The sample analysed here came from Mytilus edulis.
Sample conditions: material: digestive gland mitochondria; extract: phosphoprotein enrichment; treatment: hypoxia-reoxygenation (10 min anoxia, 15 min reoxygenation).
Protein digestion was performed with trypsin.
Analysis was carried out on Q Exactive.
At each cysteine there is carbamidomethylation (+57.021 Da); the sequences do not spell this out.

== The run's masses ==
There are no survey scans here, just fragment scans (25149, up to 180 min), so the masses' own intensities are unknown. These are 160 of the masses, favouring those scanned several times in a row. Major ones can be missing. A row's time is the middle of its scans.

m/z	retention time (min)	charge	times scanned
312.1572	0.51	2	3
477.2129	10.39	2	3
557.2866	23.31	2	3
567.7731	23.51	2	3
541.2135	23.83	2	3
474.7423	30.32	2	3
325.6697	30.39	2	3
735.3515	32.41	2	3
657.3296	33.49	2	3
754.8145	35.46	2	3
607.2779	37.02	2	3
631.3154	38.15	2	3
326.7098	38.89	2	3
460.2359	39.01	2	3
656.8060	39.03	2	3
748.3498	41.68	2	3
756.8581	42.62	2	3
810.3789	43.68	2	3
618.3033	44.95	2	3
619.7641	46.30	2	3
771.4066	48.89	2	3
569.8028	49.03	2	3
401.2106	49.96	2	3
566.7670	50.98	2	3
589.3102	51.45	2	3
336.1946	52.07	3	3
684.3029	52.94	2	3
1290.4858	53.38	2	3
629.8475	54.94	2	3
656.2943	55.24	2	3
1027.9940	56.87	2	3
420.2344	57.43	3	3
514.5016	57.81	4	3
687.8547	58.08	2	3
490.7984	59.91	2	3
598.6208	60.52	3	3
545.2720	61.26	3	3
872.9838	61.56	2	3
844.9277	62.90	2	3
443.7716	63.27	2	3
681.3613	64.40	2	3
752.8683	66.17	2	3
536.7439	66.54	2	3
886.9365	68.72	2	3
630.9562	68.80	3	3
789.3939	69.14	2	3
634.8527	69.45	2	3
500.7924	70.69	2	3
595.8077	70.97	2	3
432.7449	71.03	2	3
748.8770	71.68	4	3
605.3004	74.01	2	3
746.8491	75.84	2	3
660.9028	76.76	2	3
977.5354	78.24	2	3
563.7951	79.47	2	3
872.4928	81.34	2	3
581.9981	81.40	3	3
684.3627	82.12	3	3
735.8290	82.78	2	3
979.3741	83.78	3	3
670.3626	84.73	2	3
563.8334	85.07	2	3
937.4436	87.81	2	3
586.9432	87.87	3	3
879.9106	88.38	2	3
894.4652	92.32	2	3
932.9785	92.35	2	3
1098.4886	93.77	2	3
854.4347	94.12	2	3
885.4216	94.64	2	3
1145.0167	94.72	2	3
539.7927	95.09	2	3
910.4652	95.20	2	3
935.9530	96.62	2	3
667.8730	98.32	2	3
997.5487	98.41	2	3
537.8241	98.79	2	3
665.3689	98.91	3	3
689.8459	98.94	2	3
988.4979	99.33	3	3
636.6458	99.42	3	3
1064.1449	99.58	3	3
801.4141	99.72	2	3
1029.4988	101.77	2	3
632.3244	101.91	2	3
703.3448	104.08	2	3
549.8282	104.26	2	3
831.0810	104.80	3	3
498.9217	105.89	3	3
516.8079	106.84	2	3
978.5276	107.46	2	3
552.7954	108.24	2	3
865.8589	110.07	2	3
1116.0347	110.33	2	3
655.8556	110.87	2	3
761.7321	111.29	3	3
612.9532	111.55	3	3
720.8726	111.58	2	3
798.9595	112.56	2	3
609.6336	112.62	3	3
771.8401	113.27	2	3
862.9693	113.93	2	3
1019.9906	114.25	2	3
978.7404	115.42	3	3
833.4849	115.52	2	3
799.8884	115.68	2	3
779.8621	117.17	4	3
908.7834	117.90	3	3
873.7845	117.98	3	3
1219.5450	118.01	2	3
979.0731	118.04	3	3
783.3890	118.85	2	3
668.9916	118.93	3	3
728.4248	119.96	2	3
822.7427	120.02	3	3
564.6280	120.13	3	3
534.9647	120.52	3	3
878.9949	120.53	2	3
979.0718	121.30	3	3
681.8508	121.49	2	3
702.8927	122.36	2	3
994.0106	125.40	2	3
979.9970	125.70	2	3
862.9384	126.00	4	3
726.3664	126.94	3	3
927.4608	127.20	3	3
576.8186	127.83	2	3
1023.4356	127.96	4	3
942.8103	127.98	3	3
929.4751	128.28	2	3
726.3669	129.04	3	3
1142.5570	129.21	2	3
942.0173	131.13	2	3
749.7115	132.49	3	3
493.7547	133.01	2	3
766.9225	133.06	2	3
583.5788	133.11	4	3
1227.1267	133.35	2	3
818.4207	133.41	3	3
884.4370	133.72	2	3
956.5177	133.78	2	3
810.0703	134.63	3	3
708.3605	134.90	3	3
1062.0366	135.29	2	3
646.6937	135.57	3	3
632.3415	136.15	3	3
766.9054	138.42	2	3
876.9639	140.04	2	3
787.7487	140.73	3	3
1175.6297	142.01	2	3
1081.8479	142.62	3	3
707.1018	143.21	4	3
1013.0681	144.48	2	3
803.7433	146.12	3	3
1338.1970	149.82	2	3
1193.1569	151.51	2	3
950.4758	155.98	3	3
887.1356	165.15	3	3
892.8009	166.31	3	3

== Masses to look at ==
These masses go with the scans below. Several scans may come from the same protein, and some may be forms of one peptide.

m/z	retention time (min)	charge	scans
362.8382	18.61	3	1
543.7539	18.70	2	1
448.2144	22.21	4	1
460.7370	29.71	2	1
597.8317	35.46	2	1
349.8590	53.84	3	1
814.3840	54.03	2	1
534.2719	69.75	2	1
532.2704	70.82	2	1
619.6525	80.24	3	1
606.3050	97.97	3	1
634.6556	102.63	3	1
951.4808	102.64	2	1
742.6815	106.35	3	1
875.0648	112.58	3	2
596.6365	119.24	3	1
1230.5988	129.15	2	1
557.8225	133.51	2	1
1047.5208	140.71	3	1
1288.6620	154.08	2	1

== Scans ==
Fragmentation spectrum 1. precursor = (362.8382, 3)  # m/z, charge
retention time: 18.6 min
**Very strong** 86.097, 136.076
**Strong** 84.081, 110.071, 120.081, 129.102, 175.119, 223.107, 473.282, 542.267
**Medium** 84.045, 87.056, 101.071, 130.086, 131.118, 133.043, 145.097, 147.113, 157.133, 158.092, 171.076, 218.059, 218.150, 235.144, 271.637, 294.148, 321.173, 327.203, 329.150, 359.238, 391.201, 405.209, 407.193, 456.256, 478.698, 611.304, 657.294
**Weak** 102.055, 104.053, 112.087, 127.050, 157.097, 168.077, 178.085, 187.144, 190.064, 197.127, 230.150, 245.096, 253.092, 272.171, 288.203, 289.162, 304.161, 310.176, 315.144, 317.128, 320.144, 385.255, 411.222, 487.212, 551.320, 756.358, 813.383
Peak identities: 84.045: imm E-18, 86.097: imm L/I, 102.055: imm E, 110.071: imm H, 112.087: imm R-17, 133.043: imm C(cam), 158.092: y1-17, 175.119: y1, 271.637: y4(2+), 304.161: y2, 317.128: int(CGV), 320.144: y5-18(2+), 329.150: y5(2+), 405.209: y3, 407.193: y7(2+), 478.698: y8-17(2+), 487.212: y8(2+), 542.267: y4, 657.294: y5, 756.358: y6, 813.383: y7
Suggested sequence: LCGVDHTER
Assignment confidence: 0.99
Source protein: protein kinase C (MEDL_52738, A0A8S3U3G8)

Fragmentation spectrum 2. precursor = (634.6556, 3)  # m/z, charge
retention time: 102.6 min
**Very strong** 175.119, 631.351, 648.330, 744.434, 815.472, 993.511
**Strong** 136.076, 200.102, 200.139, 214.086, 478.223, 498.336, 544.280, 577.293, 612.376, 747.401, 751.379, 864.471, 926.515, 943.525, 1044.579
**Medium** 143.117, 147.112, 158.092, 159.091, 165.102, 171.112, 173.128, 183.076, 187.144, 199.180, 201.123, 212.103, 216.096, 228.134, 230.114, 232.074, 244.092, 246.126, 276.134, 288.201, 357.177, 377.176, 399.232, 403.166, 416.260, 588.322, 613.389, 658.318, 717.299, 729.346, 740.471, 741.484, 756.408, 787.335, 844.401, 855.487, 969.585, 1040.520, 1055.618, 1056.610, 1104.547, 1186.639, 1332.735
Peak identities: 158.092: y1-17, 175.119: y1, 183.076: b2-17, 200.102: b2, 288.201: y2, 357.177: int(NEL), 399.232: y3-17, 403.166: int(ELC), 416.260: y3, 631.351: y5, 744.434: y6, 787.335: b7, 815.472: y7, 943.525: y8, 1044.579: y9, 1186.639: y11
Suggested sequence: AQNELCAATQALSQQLR
Assignment confidence: 0.99
Source protein: APPL1 (MEDL_13480, A0A8S3QWJ6)
Further peaks fit a co-eluting peptide: FM(+15.99)CLEFSEVKNPLLR, charge 3, m/z 633.66; its peaks: 498.336: y4, 612.376: y5, 740.471: y6, 1055.618: y9

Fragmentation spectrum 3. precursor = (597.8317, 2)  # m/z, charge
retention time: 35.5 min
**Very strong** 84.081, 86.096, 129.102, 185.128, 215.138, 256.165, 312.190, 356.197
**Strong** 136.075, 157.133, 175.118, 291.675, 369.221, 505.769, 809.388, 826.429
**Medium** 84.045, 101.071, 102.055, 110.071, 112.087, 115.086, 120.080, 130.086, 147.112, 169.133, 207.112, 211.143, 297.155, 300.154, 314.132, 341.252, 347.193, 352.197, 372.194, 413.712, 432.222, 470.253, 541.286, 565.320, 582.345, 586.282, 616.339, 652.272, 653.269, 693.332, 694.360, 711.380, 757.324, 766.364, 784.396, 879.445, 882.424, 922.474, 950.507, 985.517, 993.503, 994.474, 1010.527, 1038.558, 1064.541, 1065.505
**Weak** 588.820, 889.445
Peak identities: 84.045: imm E-18, 86.096: imm L/I, 102.055: imm E, 112.087: imm R-17, 157.133: a2, 175.118: y1, 185.128: b2, 256.165: b3, 291.675: y5(2+), 300.154: int(AID), 347.193: y6-18(2+), 352.197: y3-17, 356.197: y6(2+), 369.221: y3, 413.712: y7(2+), 470.253: y8(2+), 505.769: y9(2+), 541.286: y10(2+), 565.320: y5-17, 582.345: y5, 588.820: prec-18(2+), 694.360: y6-17, 711.380: y6, 809.388: y7-17, 826.429: b8, 922.474: y8-17, 993.503: y9-17, 1010.527: y9, 1064.541: y10-17
Suggested sequence: LAAIDEGRPPR
Assignment confidence: 0.99
Source protein: protein kinase C (MEDL_52738, A0A8S3U3G8)

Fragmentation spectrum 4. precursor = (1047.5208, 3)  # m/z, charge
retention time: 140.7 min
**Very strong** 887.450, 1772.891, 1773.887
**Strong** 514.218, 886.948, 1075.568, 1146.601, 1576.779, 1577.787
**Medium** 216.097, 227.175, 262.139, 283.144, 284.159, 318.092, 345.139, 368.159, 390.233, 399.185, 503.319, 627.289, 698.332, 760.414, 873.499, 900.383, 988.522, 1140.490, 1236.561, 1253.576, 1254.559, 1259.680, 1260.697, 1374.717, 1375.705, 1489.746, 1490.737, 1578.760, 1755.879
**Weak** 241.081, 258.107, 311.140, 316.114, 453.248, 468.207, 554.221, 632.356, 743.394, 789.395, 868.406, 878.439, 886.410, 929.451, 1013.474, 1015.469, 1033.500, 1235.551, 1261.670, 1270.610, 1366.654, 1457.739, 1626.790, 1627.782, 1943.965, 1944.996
Peak identities: 216.097: int(SQ), 227.175: b2, 258.107: int(QE), 262.139: y2, 283.144: int(FY-28), 284.159: int(PVS), 311.140: int(FY), 316.114: int(EEG), 318.092: int(SDD), 345.139: int(SQE), 368.159: int(FYG), 390.233: y3, 399.185: int(PVSD), 503.319: y4, 514.218: int(PVSDD), 632.356: y5, 743.394: y6-17, 760.414: y6, 868.406: b8-18, 873.499: y7, 878.439: y16-17(2+), 886.410: b8, 886.948: y16(2+), 887.450: y16(2+)+i, 988.522: y8, 1015.469: b9-18, 1033.500: b9, 1075.568: y9, 1146.601: y10, 1235.551: b11-18, 1236.561: b11-17, 1253.576: b11, 1259.680: y11, 1366.654: b12, 1374.717: y12, 1489.746: y13, 1490.737: y13+i, 1576.779: y14, 1577.787: y14+i, 1755.879: y16-17, 1772.891: y16, 1773.887: y16+i
Suggested sequence: LLSQEEGEFYGIPVSDDLASDIQEIKDK via the M+2 peak
Assignment confidence: 0.99
Source protein: protein kinase C (MEDL_52738, A0A8S3U3G8)

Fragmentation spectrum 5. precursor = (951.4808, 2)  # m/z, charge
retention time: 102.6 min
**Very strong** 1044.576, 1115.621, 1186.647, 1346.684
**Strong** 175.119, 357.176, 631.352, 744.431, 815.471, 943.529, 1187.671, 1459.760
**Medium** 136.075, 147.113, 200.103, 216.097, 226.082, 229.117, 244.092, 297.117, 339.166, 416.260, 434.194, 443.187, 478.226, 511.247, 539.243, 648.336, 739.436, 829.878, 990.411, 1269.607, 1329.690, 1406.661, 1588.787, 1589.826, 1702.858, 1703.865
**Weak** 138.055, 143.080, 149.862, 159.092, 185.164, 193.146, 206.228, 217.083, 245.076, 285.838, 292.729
Same neutral mass as scan 2, at another charge and at about the same time. The peaks in common include scan 2's y1, y3, y5, y6, y7, y8, y9 and y11.
Peak identities: 143.080: int(AA), 175.119: y1, 200.103: b2, 216.097: int(SQ), 226.082: int(NE-18), 244.092: int(NE), 297.117: b3-17, 339.166: int(NEL-18), 357.176: int(NEL), 416.260: y3, 443.187: b4, 539.243: b5-17, 631.352: y5, 744.431: y6, 815.471: y7, 943.529: y8, 1044.576: y9, 1115.621: y10, 1186.647: y11, 1346.684: y12, 1459.760: y13, 1588.787: y14, 1702.858: y15, 1703.865: y15+i
Suggested sequence: AQNELCAATQALSQQLR
Assignment confidence: 0.99
Source protein: APPL1 (MEDL_13480, A0A8S3QWJ6)

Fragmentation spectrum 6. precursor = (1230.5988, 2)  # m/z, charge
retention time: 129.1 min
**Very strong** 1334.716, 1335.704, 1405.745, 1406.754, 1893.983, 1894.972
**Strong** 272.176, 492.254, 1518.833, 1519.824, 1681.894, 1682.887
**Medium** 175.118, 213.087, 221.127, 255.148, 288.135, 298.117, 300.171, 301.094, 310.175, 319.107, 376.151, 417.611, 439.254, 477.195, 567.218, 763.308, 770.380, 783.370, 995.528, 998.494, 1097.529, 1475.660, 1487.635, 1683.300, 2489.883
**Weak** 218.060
Peak identities: 175.118: y1, 213.087: int(PD), 218.060: int(CG), 221.127: a2, 301.094: int(CGT-18), 319.107: int(CGT), 376.151: int(PDY), 439.254: int(PEIV), 477.195: int(TPDY), 492.254: y4, 567.218: b5, 783.370: y6, 995.528: y8, 1097.529: y19-18(2+), 1334.716: y11, 1405.745: y12, 1406.754: y12+i, 1518.833: y13, 1519.824: y13+i, 1681.894: y14, 1682.887: y14+i, 1893.983: y16, 1894.972: y16+i
Suggested sequence: TFCGTPDYIAPEIVLYQPYGR
Assignment confidence: 0.90
Source protein: protein kinase C (MEDL_52738, A0A8S3U3G8)

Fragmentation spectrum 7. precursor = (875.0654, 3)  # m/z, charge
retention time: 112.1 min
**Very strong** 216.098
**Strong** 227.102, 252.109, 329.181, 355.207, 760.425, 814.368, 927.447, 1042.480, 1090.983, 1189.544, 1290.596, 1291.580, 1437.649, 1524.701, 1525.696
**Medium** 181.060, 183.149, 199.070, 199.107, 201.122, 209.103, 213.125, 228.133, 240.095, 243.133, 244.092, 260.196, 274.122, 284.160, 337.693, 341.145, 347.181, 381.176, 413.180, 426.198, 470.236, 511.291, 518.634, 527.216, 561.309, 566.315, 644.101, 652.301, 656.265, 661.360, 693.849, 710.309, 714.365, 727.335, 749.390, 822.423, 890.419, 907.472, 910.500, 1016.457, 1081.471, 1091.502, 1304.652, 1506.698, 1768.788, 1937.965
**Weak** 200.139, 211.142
Peak identities: 199.070: b2-17, 199.107: int(PE-28), 200.139: y2-18, 201.122: y2-17, 209.103: int(HA), 216.098: b2, 227.102: int(PE), 228.133: int(NL), 244.092: int(NE), 329.181: b3, 341.145: int(NPE), 355.207: y3, 413.180: int(PEW), 426.198: b4-17, 470.236: y4, 652.301: b6-17, 656.265: int(PEWNE), 710.309: y6-17, 727.335: y6, 814.368: y7, 927.447: y8, 1042.480: y9, 1189.544: y10, 1290.596: y11, 1437.649: y12, 1506.698: y13-18, 1524.701: y13, 1525.696: y13+i
Suggested sequence: TNLNPEWNESFTFDLSQEDHAK via the M+1 peak
Assignment confidence: 0.75
Other possibilities: TNLNPEWN(+0.98)ESFTFDLSQEDHAK, probability 0.25
Either deamidation, or the instrument picked a heavier isotope.
Source protein: protein kinase C (MEDL_52738, A0A8S3U3G8)

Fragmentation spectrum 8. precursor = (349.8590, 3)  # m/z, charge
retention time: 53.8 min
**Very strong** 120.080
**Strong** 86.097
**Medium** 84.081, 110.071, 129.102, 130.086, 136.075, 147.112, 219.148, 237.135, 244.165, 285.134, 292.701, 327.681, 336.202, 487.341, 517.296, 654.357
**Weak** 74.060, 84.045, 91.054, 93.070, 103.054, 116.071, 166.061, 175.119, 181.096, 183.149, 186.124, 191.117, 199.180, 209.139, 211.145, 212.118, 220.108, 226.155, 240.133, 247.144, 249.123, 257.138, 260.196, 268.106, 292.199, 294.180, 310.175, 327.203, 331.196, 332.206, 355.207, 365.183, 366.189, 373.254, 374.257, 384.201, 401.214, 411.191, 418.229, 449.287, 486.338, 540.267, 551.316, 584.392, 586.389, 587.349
Peak identities: 74.060: y1(2+), 84.081: imm K-17, 110.071: imm H, 120.080: imm F, 129.102: y1-18, 130.086: y1-17, 147.112: y1, 209.139: int(HV-28), 219.148: a2, 226.155: y2-18, 237.135: int(HV), 244.165: y2, 247.144: b2, 257.138: int(FH-28), 285.134: int(FH), 327.681: y6(2+), 331.196: y3, 384.201: int(VFH), 401.214: y7(2+), 418.229: y4, 517.296: y5, 654.357: y6
Suggested sequence: FVFHVSSPK
Assignment confidence: 0.99
Source protein: APPL1 (MEDL_13480, A0A8S3QWJ6)

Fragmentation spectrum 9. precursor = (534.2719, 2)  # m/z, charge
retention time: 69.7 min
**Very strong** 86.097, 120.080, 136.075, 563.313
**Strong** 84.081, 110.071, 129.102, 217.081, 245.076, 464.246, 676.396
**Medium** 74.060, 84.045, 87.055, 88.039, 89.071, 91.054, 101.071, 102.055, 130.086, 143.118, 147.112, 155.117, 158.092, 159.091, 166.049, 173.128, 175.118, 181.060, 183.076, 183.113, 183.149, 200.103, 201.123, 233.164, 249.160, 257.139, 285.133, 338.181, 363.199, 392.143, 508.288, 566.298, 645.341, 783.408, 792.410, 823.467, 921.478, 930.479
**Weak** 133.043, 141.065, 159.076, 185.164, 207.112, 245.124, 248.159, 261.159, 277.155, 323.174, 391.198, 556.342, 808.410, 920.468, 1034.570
Peak identities: 74.060: imm T, 84.045: imm E-18, 86.097: imm L/I, 88.039: a1, 102.055: imm E, 120.080: imm F, 158.092: y1-17, 173.128: int(VT-28), 175.118: y1, 183.113: int(VT-18), 201.123: int(VT), 217.081: a2, 233.164: int(FI-28), 245.076: b2, 245.124: y2-17, 261.159: int(FI), 363.199: y3, 392.143: b3, 464.246: y4, 563.313: y5, 676.396: y6, 823.467: y7
Suggested sequence: DEFIVTTSR
Assignment confidence: 0.99
Source protein: 3'(2'),5'-bisphosphate nucleotidase 1 (MEDL_40143, A0A8S3TD23)

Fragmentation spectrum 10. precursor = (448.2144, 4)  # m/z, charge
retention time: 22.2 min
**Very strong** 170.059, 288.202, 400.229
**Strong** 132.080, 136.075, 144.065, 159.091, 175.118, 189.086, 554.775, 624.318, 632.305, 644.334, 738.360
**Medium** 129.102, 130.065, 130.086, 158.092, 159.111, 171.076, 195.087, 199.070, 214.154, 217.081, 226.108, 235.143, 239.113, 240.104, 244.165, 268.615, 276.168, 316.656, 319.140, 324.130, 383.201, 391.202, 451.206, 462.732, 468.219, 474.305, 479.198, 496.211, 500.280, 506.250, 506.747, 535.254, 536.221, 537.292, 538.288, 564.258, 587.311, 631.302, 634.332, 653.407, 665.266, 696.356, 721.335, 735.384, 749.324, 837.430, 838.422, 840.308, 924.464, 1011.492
Peak identities: 158.092: y1-17, 159.091: imm W, 175.118: y1, 324.130: int(HGE), 383.201: y3-17, 400.229: y3, 462.732: y8(2+), 506.250: y9(2+), 506.747: y9(2+)+i, 535.254: y15(3+), 537.292: y4, 554.775: y10(2+), 624.318: y5, 721.335: y6-17, 738.360: y6, 837.430: y7, 924.464: y8, 1011.492: y9
Suggested sequence: WATHGEPSSVNSHPQR
Assignment confidence: 0.99
Source protein: glutamine--fructose-6-phosphate transaminase (isomerizing) (MEDL_32506, A0A8S3SJS4)

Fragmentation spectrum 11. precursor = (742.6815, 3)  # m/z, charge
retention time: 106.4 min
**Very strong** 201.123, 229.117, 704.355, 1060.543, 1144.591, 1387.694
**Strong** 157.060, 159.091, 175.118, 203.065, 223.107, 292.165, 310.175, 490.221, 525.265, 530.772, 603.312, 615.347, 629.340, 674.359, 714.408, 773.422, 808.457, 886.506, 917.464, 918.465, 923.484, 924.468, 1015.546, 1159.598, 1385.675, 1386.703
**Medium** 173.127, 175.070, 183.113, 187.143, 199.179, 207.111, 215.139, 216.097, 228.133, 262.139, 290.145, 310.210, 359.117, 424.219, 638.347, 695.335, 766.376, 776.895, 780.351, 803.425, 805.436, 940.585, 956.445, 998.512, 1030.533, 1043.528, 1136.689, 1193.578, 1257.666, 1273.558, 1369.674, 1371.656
Peak identities: 175.070: a2, 203.065: b2, 292.165: y2-18, 310.175: y2, 359.117: int(DNE), 424.219: y3, 525.265: y4, 530.772: y9(2+), 638.347: y5, 776.895: y13(2+), 808.457: y7, 923.484: y8, 1043.528: y9-17, 1060.543: y9, 1159.598: y10, 1387.694: y12-18
Suggested sequence: SDLDNEFM(+15.99)VVHN(+0.98)GIITNYK
Assignment confidence: 0.99
Source protein: glutamine--fructose-6-phosphate transaminase (isomerizing) (MEDL_32506, A0A8S3SJS4)

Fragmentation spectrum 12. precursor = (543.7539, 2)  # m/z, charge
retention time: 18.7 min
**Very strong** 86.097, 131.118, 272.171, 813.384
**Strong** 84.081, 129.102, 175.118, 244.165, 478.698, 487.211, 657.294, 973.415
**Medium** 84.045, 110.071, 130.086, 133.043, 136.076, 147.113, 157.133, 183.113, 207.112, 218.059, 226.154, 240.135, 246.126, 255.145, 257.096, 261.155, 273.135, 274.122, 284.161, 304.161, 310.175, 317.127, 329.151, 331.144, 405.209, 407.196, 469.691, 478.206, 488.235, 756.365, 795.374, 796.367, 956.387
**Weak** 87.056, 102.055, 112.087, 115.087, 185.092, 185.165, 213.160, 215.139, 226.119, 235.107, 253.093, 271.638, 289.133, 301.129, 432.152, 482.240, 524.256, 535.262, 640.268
The same neutral mass as scan 1, at another charge and at about the same time. Shared peaks include that scan's y3, y4(2+), y5, y5(2+), y6, y7, y7(2+) and y8(2+).
Peak identities: 84.045: imm E-18, 86.097: imm L/I, 102.055: imm E, 110.071: imm H, 112.087: imm R-17, 133.043: imm C(cam), 175.118: y1, 218.059: int(CG), 246.126: a2, 253.093: int(DH), 271.638: y4(2+), 274.122: b2, 304.161: y2, 317.127: int(CGV), 329.151: y5(2+), 331.144: b3, 405.209: y3, 407.196: y7(2+), 432.152: int(CGVD), 478.206: y8-18(2+), 478.698: y8-17(2+), 487.211: y8(2+), 524.256: y4-18, 640.268: y5-17, 657.294: y5, 756.365: y6, 795.374: y7-18, 813.384: y7, 956.387: y8-17, 973.415: y8
Suggested sequence: LCGVDHTER
Assignment confidence: 0.99
Source protein: protein kinase C (MEDL_52738, A0A8S3U3G8)

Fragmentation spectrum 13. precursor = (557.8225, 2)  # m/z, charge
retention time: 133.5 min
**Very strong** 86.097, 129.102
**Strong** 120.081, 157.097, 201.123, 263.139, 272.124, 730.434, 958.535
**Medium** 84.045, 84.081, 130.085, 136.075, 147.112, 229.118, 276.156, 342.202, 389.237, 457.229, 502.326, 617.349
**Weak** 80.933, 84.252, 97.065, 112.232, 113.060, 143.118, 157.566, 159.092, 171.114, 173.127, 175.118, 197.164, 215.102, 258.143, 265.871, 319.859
Peak identities: 84.045: imm E-18, 84.081: imm K-17, 86.097: imm L/I, 129.102: a2, 130.085: y1-17, 147.112: y1, 157.097: b2, 201.123: int(DI-28), 215.102: int(VD), 229.118: int(DI), 258.143: y2-18, 272.124: b3, 276.156: y2, 342.202: int(DIL), 389.237: y3, 457.229: int(DILD), 502.326: y4, 617.349: y5, 730.434: y6, 958.535: y8
Suggested sequence: GVDILDILEK
Assignment confidence: 0.99
Source protein: Macro domain-containing protein (MEDL_37881, A0A8S3SYR5)

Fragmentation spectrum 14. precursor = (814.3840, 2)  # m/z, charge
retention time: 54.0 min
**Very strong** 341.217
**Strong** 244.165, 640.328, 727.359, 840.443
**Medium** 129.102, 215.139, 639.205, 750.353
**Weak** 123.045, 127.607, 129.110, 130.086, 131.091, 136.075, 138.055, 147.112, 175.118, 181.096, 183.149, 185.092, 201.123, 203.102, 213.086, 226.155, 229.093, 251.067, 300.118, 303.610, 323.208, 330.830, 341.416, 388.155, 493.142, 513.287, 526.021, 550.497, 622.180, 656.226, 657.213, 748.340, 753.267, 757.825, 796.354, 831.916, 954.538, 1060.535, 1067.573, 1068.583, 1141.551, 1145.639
Peak identities: 129.102: y1-18, 130.086: y1-17, 147.112: y1, 185.092: int(SP), 201.123: int(IS), 213.086: int(DP), 226.155: y2-18, 229.093: int(NN), 244.165: y2, 300.118: int(PSD), 323.208: y3-18, 341.217: y3, 640.328: y6, 656.226: b6-18, 657.213: b6-17, 727.359: y7, 840.443: y8, 1067.573: y10, 1068.583: y10+i
Suggested sequence: ESDNNNIISPSDPPK via the M+1 peak
Assignment confidence: 0.99
Source protein: ARHGAP22_24_25 (MEDL_7274, A0A8S3QBJ0)

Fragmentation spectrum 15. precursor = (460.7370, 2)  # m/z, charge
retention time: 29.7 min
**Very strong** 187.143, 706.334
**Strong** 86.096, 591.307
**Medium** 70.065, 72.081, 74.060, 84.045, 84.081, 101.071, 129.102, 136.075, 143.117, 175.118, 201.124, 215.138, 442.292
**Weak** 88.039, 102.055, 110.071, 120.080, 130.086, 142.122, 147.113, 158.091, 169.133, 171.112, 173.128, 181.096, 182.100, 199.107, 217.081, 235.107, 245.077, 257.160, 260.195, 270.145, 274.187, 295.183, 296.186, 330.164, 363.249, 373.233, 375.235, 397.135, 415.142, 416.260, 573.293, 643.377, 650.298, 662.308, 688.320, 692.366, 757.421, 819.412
Peak identities: 72.081: imm V, 74.060: a1, 84.045: imm E-18, 86.096: imm L/I, 88.039: imm D, 102.055: imm E, 158.091: y1-17, 173.128: int(TV-28), 175.118: y1, 187.143: a2, 201.124: int(TV), 215.138: b2, 217.081: int(ES), 245.077: int(DE), 257.160: y2-17, 274.187: y2, 330.164: b3, 375.235: y3, 573.293: y5-18, 591.307: y5, 688.320: y6-18, 706.334: y6, 819.412: y7
Suggested sequence: TLDESTVR
Assignment confidence: 0.99
Source protein: glutamine--fructose-6-phosphate transaminase (isomerizing) (MEDL_32506, A0A8S3SJS4)

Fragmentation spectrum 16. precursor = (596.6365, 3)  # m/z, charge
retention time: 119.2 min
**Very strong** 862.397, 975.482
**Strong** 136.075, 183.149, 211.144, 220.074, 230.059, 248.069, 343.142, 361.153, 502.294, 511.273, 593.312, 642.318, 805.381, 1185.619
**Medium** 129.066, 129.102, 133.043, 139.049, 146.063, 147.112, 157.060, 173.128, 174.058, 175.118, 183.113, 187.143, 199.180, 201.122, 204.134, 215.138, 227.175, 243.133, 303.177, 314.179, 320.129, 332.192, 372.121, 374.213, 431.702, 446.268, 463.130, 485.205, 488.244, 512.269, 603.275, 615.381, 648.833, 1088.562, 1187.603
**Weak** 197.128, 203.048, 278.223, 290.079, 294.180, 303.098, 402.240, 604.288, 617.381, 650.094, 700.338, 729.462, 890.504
Peak identities: 133.043: a1, 136.075: imm Y, 173.128: int(SL-28), 175.118: y1, 183.113: int(SL-18), 183.149: int(PI-28), 199.180: int(LL-28), 201.122: int(SL), 211.144: int(PI), 215.138: int(LE-28), 220.074: a2, 227.175: int(LL), 230.059: b2-18, 243.133: int(LE), 248.069: b2, 303.177: y2, 343.142: b3-18, 361.153: b3, 374.213: y3, 431.702: y7(2+), 488.244: y8(2+), 511.273: y4, 593.312: y10(2+), 603.275: b5, 642.318: y5, 648.833: y11-18(2+), 700.338: b6, 805.381: y6, 862.397: y7, 975.482: y8, 1088.562: y9, 1185.619: y10
Suggested sequence: CSLLEPILGYMHAQR
Assignment confidence: 0.99
Source protein: APPL1 (MEDL_13480, A0A8S3QWJ6)

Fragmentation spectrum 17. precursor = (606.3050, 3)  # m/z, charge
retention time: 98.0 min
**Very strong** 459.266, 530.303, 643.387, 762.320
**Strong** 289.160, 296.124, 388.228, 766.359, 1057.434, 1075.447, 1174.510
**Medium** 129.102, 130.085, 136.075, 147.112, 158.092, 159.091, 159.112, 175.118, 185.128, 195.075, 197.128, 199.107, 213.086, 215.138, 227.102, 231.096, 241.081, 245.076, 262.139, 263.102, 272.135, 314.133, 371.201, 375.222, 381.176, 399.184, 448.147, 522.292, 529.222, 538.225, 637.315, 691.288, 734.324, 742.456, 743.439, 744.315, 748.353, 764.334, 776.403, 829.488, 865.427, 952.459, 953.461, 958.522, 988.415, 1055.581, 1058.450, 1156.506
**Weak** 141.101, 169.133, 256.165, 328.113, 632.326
Peak identities: 158.092: b2(2+), 159.091: imm W, 175.118: y1, 185.128: int(LA), 199.107: int(PE-28), 227.102: int(PE), 256.165: int(LAA), 272.135: y3-17, 289.160: y3, 296.124: int(PES-18), 314.133: int(PES), 371.201: y4-17, 388.228: y4, 448.147: int(DTCA), 459.266: y5, 529.222: b9-18(2+), 530.303: y6, 538.225: b9(2+), 643.387: y7, 691.288: b5, 734.324: a6, 742.456: y8, 744.315: b6-18, 762.320: b6, 829.488: y9, 958.522: y10, 988.415: b8, 1055.581: y11, 1057.434: b9-18, 1075.447: b9, 1156.506: b10-18, 1174.510: b10
Suggested sequence: KWDTCAPESVLAAVGGR
Assignment confidence: 0.99
Source protein: 3'(2'),5'-bisphosphate nucleotidase 1 (MEDL_40143, A0A8S3TD23)

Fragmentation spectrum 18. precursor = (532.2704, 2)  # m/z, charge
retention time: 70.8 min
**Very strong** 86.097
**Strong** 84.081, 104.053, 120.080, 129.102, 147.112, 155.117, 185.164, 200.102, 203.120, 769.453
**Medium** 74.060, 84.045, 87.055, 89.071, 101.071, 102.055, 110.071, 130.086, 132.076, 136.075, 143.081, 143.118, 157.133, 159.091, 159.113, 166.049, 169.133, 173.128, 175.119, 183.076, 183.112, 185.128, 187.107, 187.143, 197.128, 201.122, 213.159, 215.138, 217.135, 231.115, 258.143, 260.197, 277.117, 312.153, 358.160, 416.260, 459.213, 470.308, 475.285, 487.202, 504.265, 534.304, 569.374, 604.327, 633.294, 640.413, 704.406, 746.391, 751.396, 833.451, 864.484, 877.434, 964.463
Peak identities: 84.045: imm E-18, 84.081: imm K-17, 86.097: imm L/I, 102.055: imm E, 104.053: imm M, 129.102: y1-18, 130.086: y1-17, 147.112: y1, 159.113: a2, 187.107: b2, 260.197: y2, 358.160: int(LED), 487.202: int(LEDE), 504.265: y4, 746.391: y6, 877.434: y7, 964.463: y8
Suggested sequence: VSMLEDEIK
Assignment confidence: 0.99
Source protein: glutamine--fructose-6-phosphate transaminase (isomerizing) (MEDL_32506, A0A8S3SJS4)
Further peaks fit a co-eluting peptide: AQLFESLQK, charge 2, m/z 532.29; its peaks: 200.102: b2, 475.285: y4, 604.327: y5, 751.396: y6, 864.484: y7

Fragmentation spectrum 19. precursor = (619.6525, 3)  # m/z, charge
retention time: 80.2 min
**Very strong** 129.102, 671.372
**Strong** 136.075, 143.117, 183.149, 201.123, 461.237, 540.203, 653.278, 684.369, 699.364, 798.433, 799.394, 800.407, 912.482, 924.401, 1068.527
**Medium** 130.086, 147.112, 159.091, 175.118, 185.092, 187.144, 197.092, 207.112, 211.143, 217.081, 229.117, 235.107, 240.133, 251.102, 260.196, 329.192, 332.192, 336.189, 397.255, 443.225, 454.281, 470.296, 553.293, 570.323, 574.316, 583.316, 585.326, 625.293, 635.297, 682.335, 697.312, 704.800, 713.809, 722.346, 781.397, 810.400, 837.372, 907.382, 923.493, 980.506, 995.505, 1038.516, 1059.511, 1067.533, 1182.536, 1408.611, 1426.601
Peak identities: 129.102: y1-18, 130.086: y1-17, 147.112: y1, 201.123: a2, 229.117: b2, 260.196: y2, 397.255: y3, 454.281: y4, 470.296: b4, 583.316: y5, 585.326: b5, 671.372: a6, 682.335: b6-17, 684.369: y6, 699.364: b6, 781.397: b7-17, 798.433: b7, 799.394: y7, 912.482: y8, 1059.511: y9
Suggested sequence: DLKLDNVM(+15.99)LDTEGHIK
Assignment confidence: 0.99
Source protein: protein kinase C (MEDL_52738, A0A8S3U3G8)

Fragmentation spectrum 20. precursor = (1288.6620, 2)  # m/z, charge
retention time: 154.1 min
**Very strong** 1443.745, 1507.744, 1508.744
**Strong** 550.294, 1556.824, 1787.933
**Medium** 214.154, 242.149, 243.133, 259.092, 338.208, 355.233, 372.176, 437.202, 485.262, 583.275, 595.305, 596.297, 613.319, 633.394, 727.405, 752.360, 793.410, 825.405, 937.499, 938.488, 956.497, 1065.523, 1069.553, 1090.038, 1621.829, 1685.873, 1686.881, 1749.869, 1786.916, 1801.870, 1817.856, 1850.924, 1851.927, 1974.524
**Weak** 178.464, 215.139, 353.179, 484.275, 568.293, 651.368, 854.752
Peak identities: 214.154: a2, 242.149: b2, 338.208: b3-17, 355.233: b3, 372.176: int(LEE), 484.275: b4, 485.262: int(LLEE), 550.294: y4, 595.305: b5-18, 596.297: b5-17, 613.319: b5, 752.360: y6, 938.488: b8-18, 956.497: b8, 1065.523: y9, 1443.745: y13-64, 1507.744: y13, 1508.744: y13+i, 1556.824: y14-64, 1685.873: y15-64, 1686.881: y15-64+i, 1749.869: y15, 1786.916: y16-64, 1787.933: y16-64+i, 1850.924: y16, 1851.927: y16+i
Suggested sequence: QLLEELTELPVM(+15.99)VELASDFLDR
Assignment confidence: 0.99
Source protein: glutamine--fructose-6-phosphate transaminase (isomerizing) (MEDL_32506, A0A8S3SJS4)

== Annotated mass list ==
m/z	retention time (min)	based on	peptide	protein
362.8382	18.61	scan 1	LCGVDHTER	protein kinase C (A0A8S3U3G8)
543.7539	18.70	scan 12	LCGVDHTER	protein kinase C (A0A8S3U3G8)
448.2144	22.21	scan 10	WATHGEPSSVNSHPQR	glutamine--fructose-6-phosphate transaminase (isomerizing) (A0A8S3SJS4)
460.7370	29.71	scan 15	TLDESTVR	glutamine--fructose-6-phosphate transaminase (isomerizing) (A0A8S3SJS4)
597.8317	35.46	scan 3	LAAIDEGRPPR	protein kinase C (A0A8S3U3G8)
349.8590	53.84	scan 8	FVFHVSSPK	APPL1 (A0A8S3QWJ6)
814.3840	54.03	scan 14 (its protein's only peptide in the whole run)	ESDNNNIISPSDPPK via the M+1 peak	ARHGAP22_24_25 (A0A8S3QBJ0) (rests on one peptide)
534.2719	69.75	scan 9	DEFIVTTSR	3'(2'),5'-bisphosphate nucleotidase 1 (A0A8S3TD23)
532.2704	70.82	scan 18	VSMLEDEIK	glutamine--fructose-6-phosphate transaminase (isomerizing) (A0A8S3SJS4)
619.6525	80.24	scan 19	DLKLDNVM(+15.99)LDTEGHIK	protein kinase C (A0A8S3U3G8)
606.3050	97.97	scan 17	KWDTCAPESVLAAVGGR	3'(2'),5'-bisphosphate nucleotidase 1 (A0A8S3TD23)
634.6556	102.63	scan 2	AQNELCAATQALSQQLR	APPL1 (A0A8S3QWJ6)
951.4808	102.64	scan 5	AQNELCAATQALSQQLR	APPL1 (A0A8S3QWJ6)
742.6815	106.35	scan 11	SDLDNEFM(+15.99)VVHN(+0.98)GIITNYK	glutamine--fructose-6-phosphate transaminase (isomerizing) (A0A8S3SJS4)
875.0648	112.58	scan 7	TNLNPEWNESFTFDLSQEDHAK via the M+1 peak (uncertain)	protein kinase C (A0A8S3U3G8)
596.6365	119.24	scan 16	CSLLEPILGYMHAQR	APPL1 (A0A8S3QWJ6)
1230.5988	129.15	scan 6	TFCGTPDYIAPEIVLYQPYGR	protein kinase C (A0A8S3U3G8)
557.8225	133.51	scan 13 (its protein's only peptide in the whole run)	GVDILDILEK	Macro domain-containing protein (A0A8S3SYR5) (rests on one peptide)
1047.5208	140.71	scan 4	LLSQEEGEFYGIPVSDDLASDIQEIKDK via the M+2 peak	protein kinase C (A0A8S3U3G8)
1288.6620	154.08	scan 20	QLLEELTELPVM(+15.99)VELASDFLDR	glutamine--fructose-6-phosphate transaminase (isomerizing) (A0A8S3SJS4)

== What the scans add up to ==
- Scans 1, 3, 4, 6, 7, 12 and 19: 6 peptides of protein kinase C (MEDL_52738, A0A8S3U3G8). These scans cover residues 65-73, 132-153, 192-219, 222-232, 409-424 and 444-464 of its 607 residues.
- Scans 2, 5, 8 and 16: 3 peptides of APPL1 (MEDL_13480, A0A8S3QWJ6). These scans cover residues 50-66, 194-208 and 344-352 of its 484 residues.
- Scans 9 and 17: 2 peptides of 3'(2'),5'-bisphosphate nucleotidase 1 (MEDL_40143, A0A8S3TD23). These scans cover residues 188-196 and 245-261 of its 365 residues.
- Scans 10, 11, 15, 18 and 20: 5 peptides of glutamine--fructose-6-phosphate transaminase (isomerizing) (MEDL_32506, A0A8S3SJS4). These scans cover residues 35-43, 65-99, 283-290 and 372-393 of its 503 residues.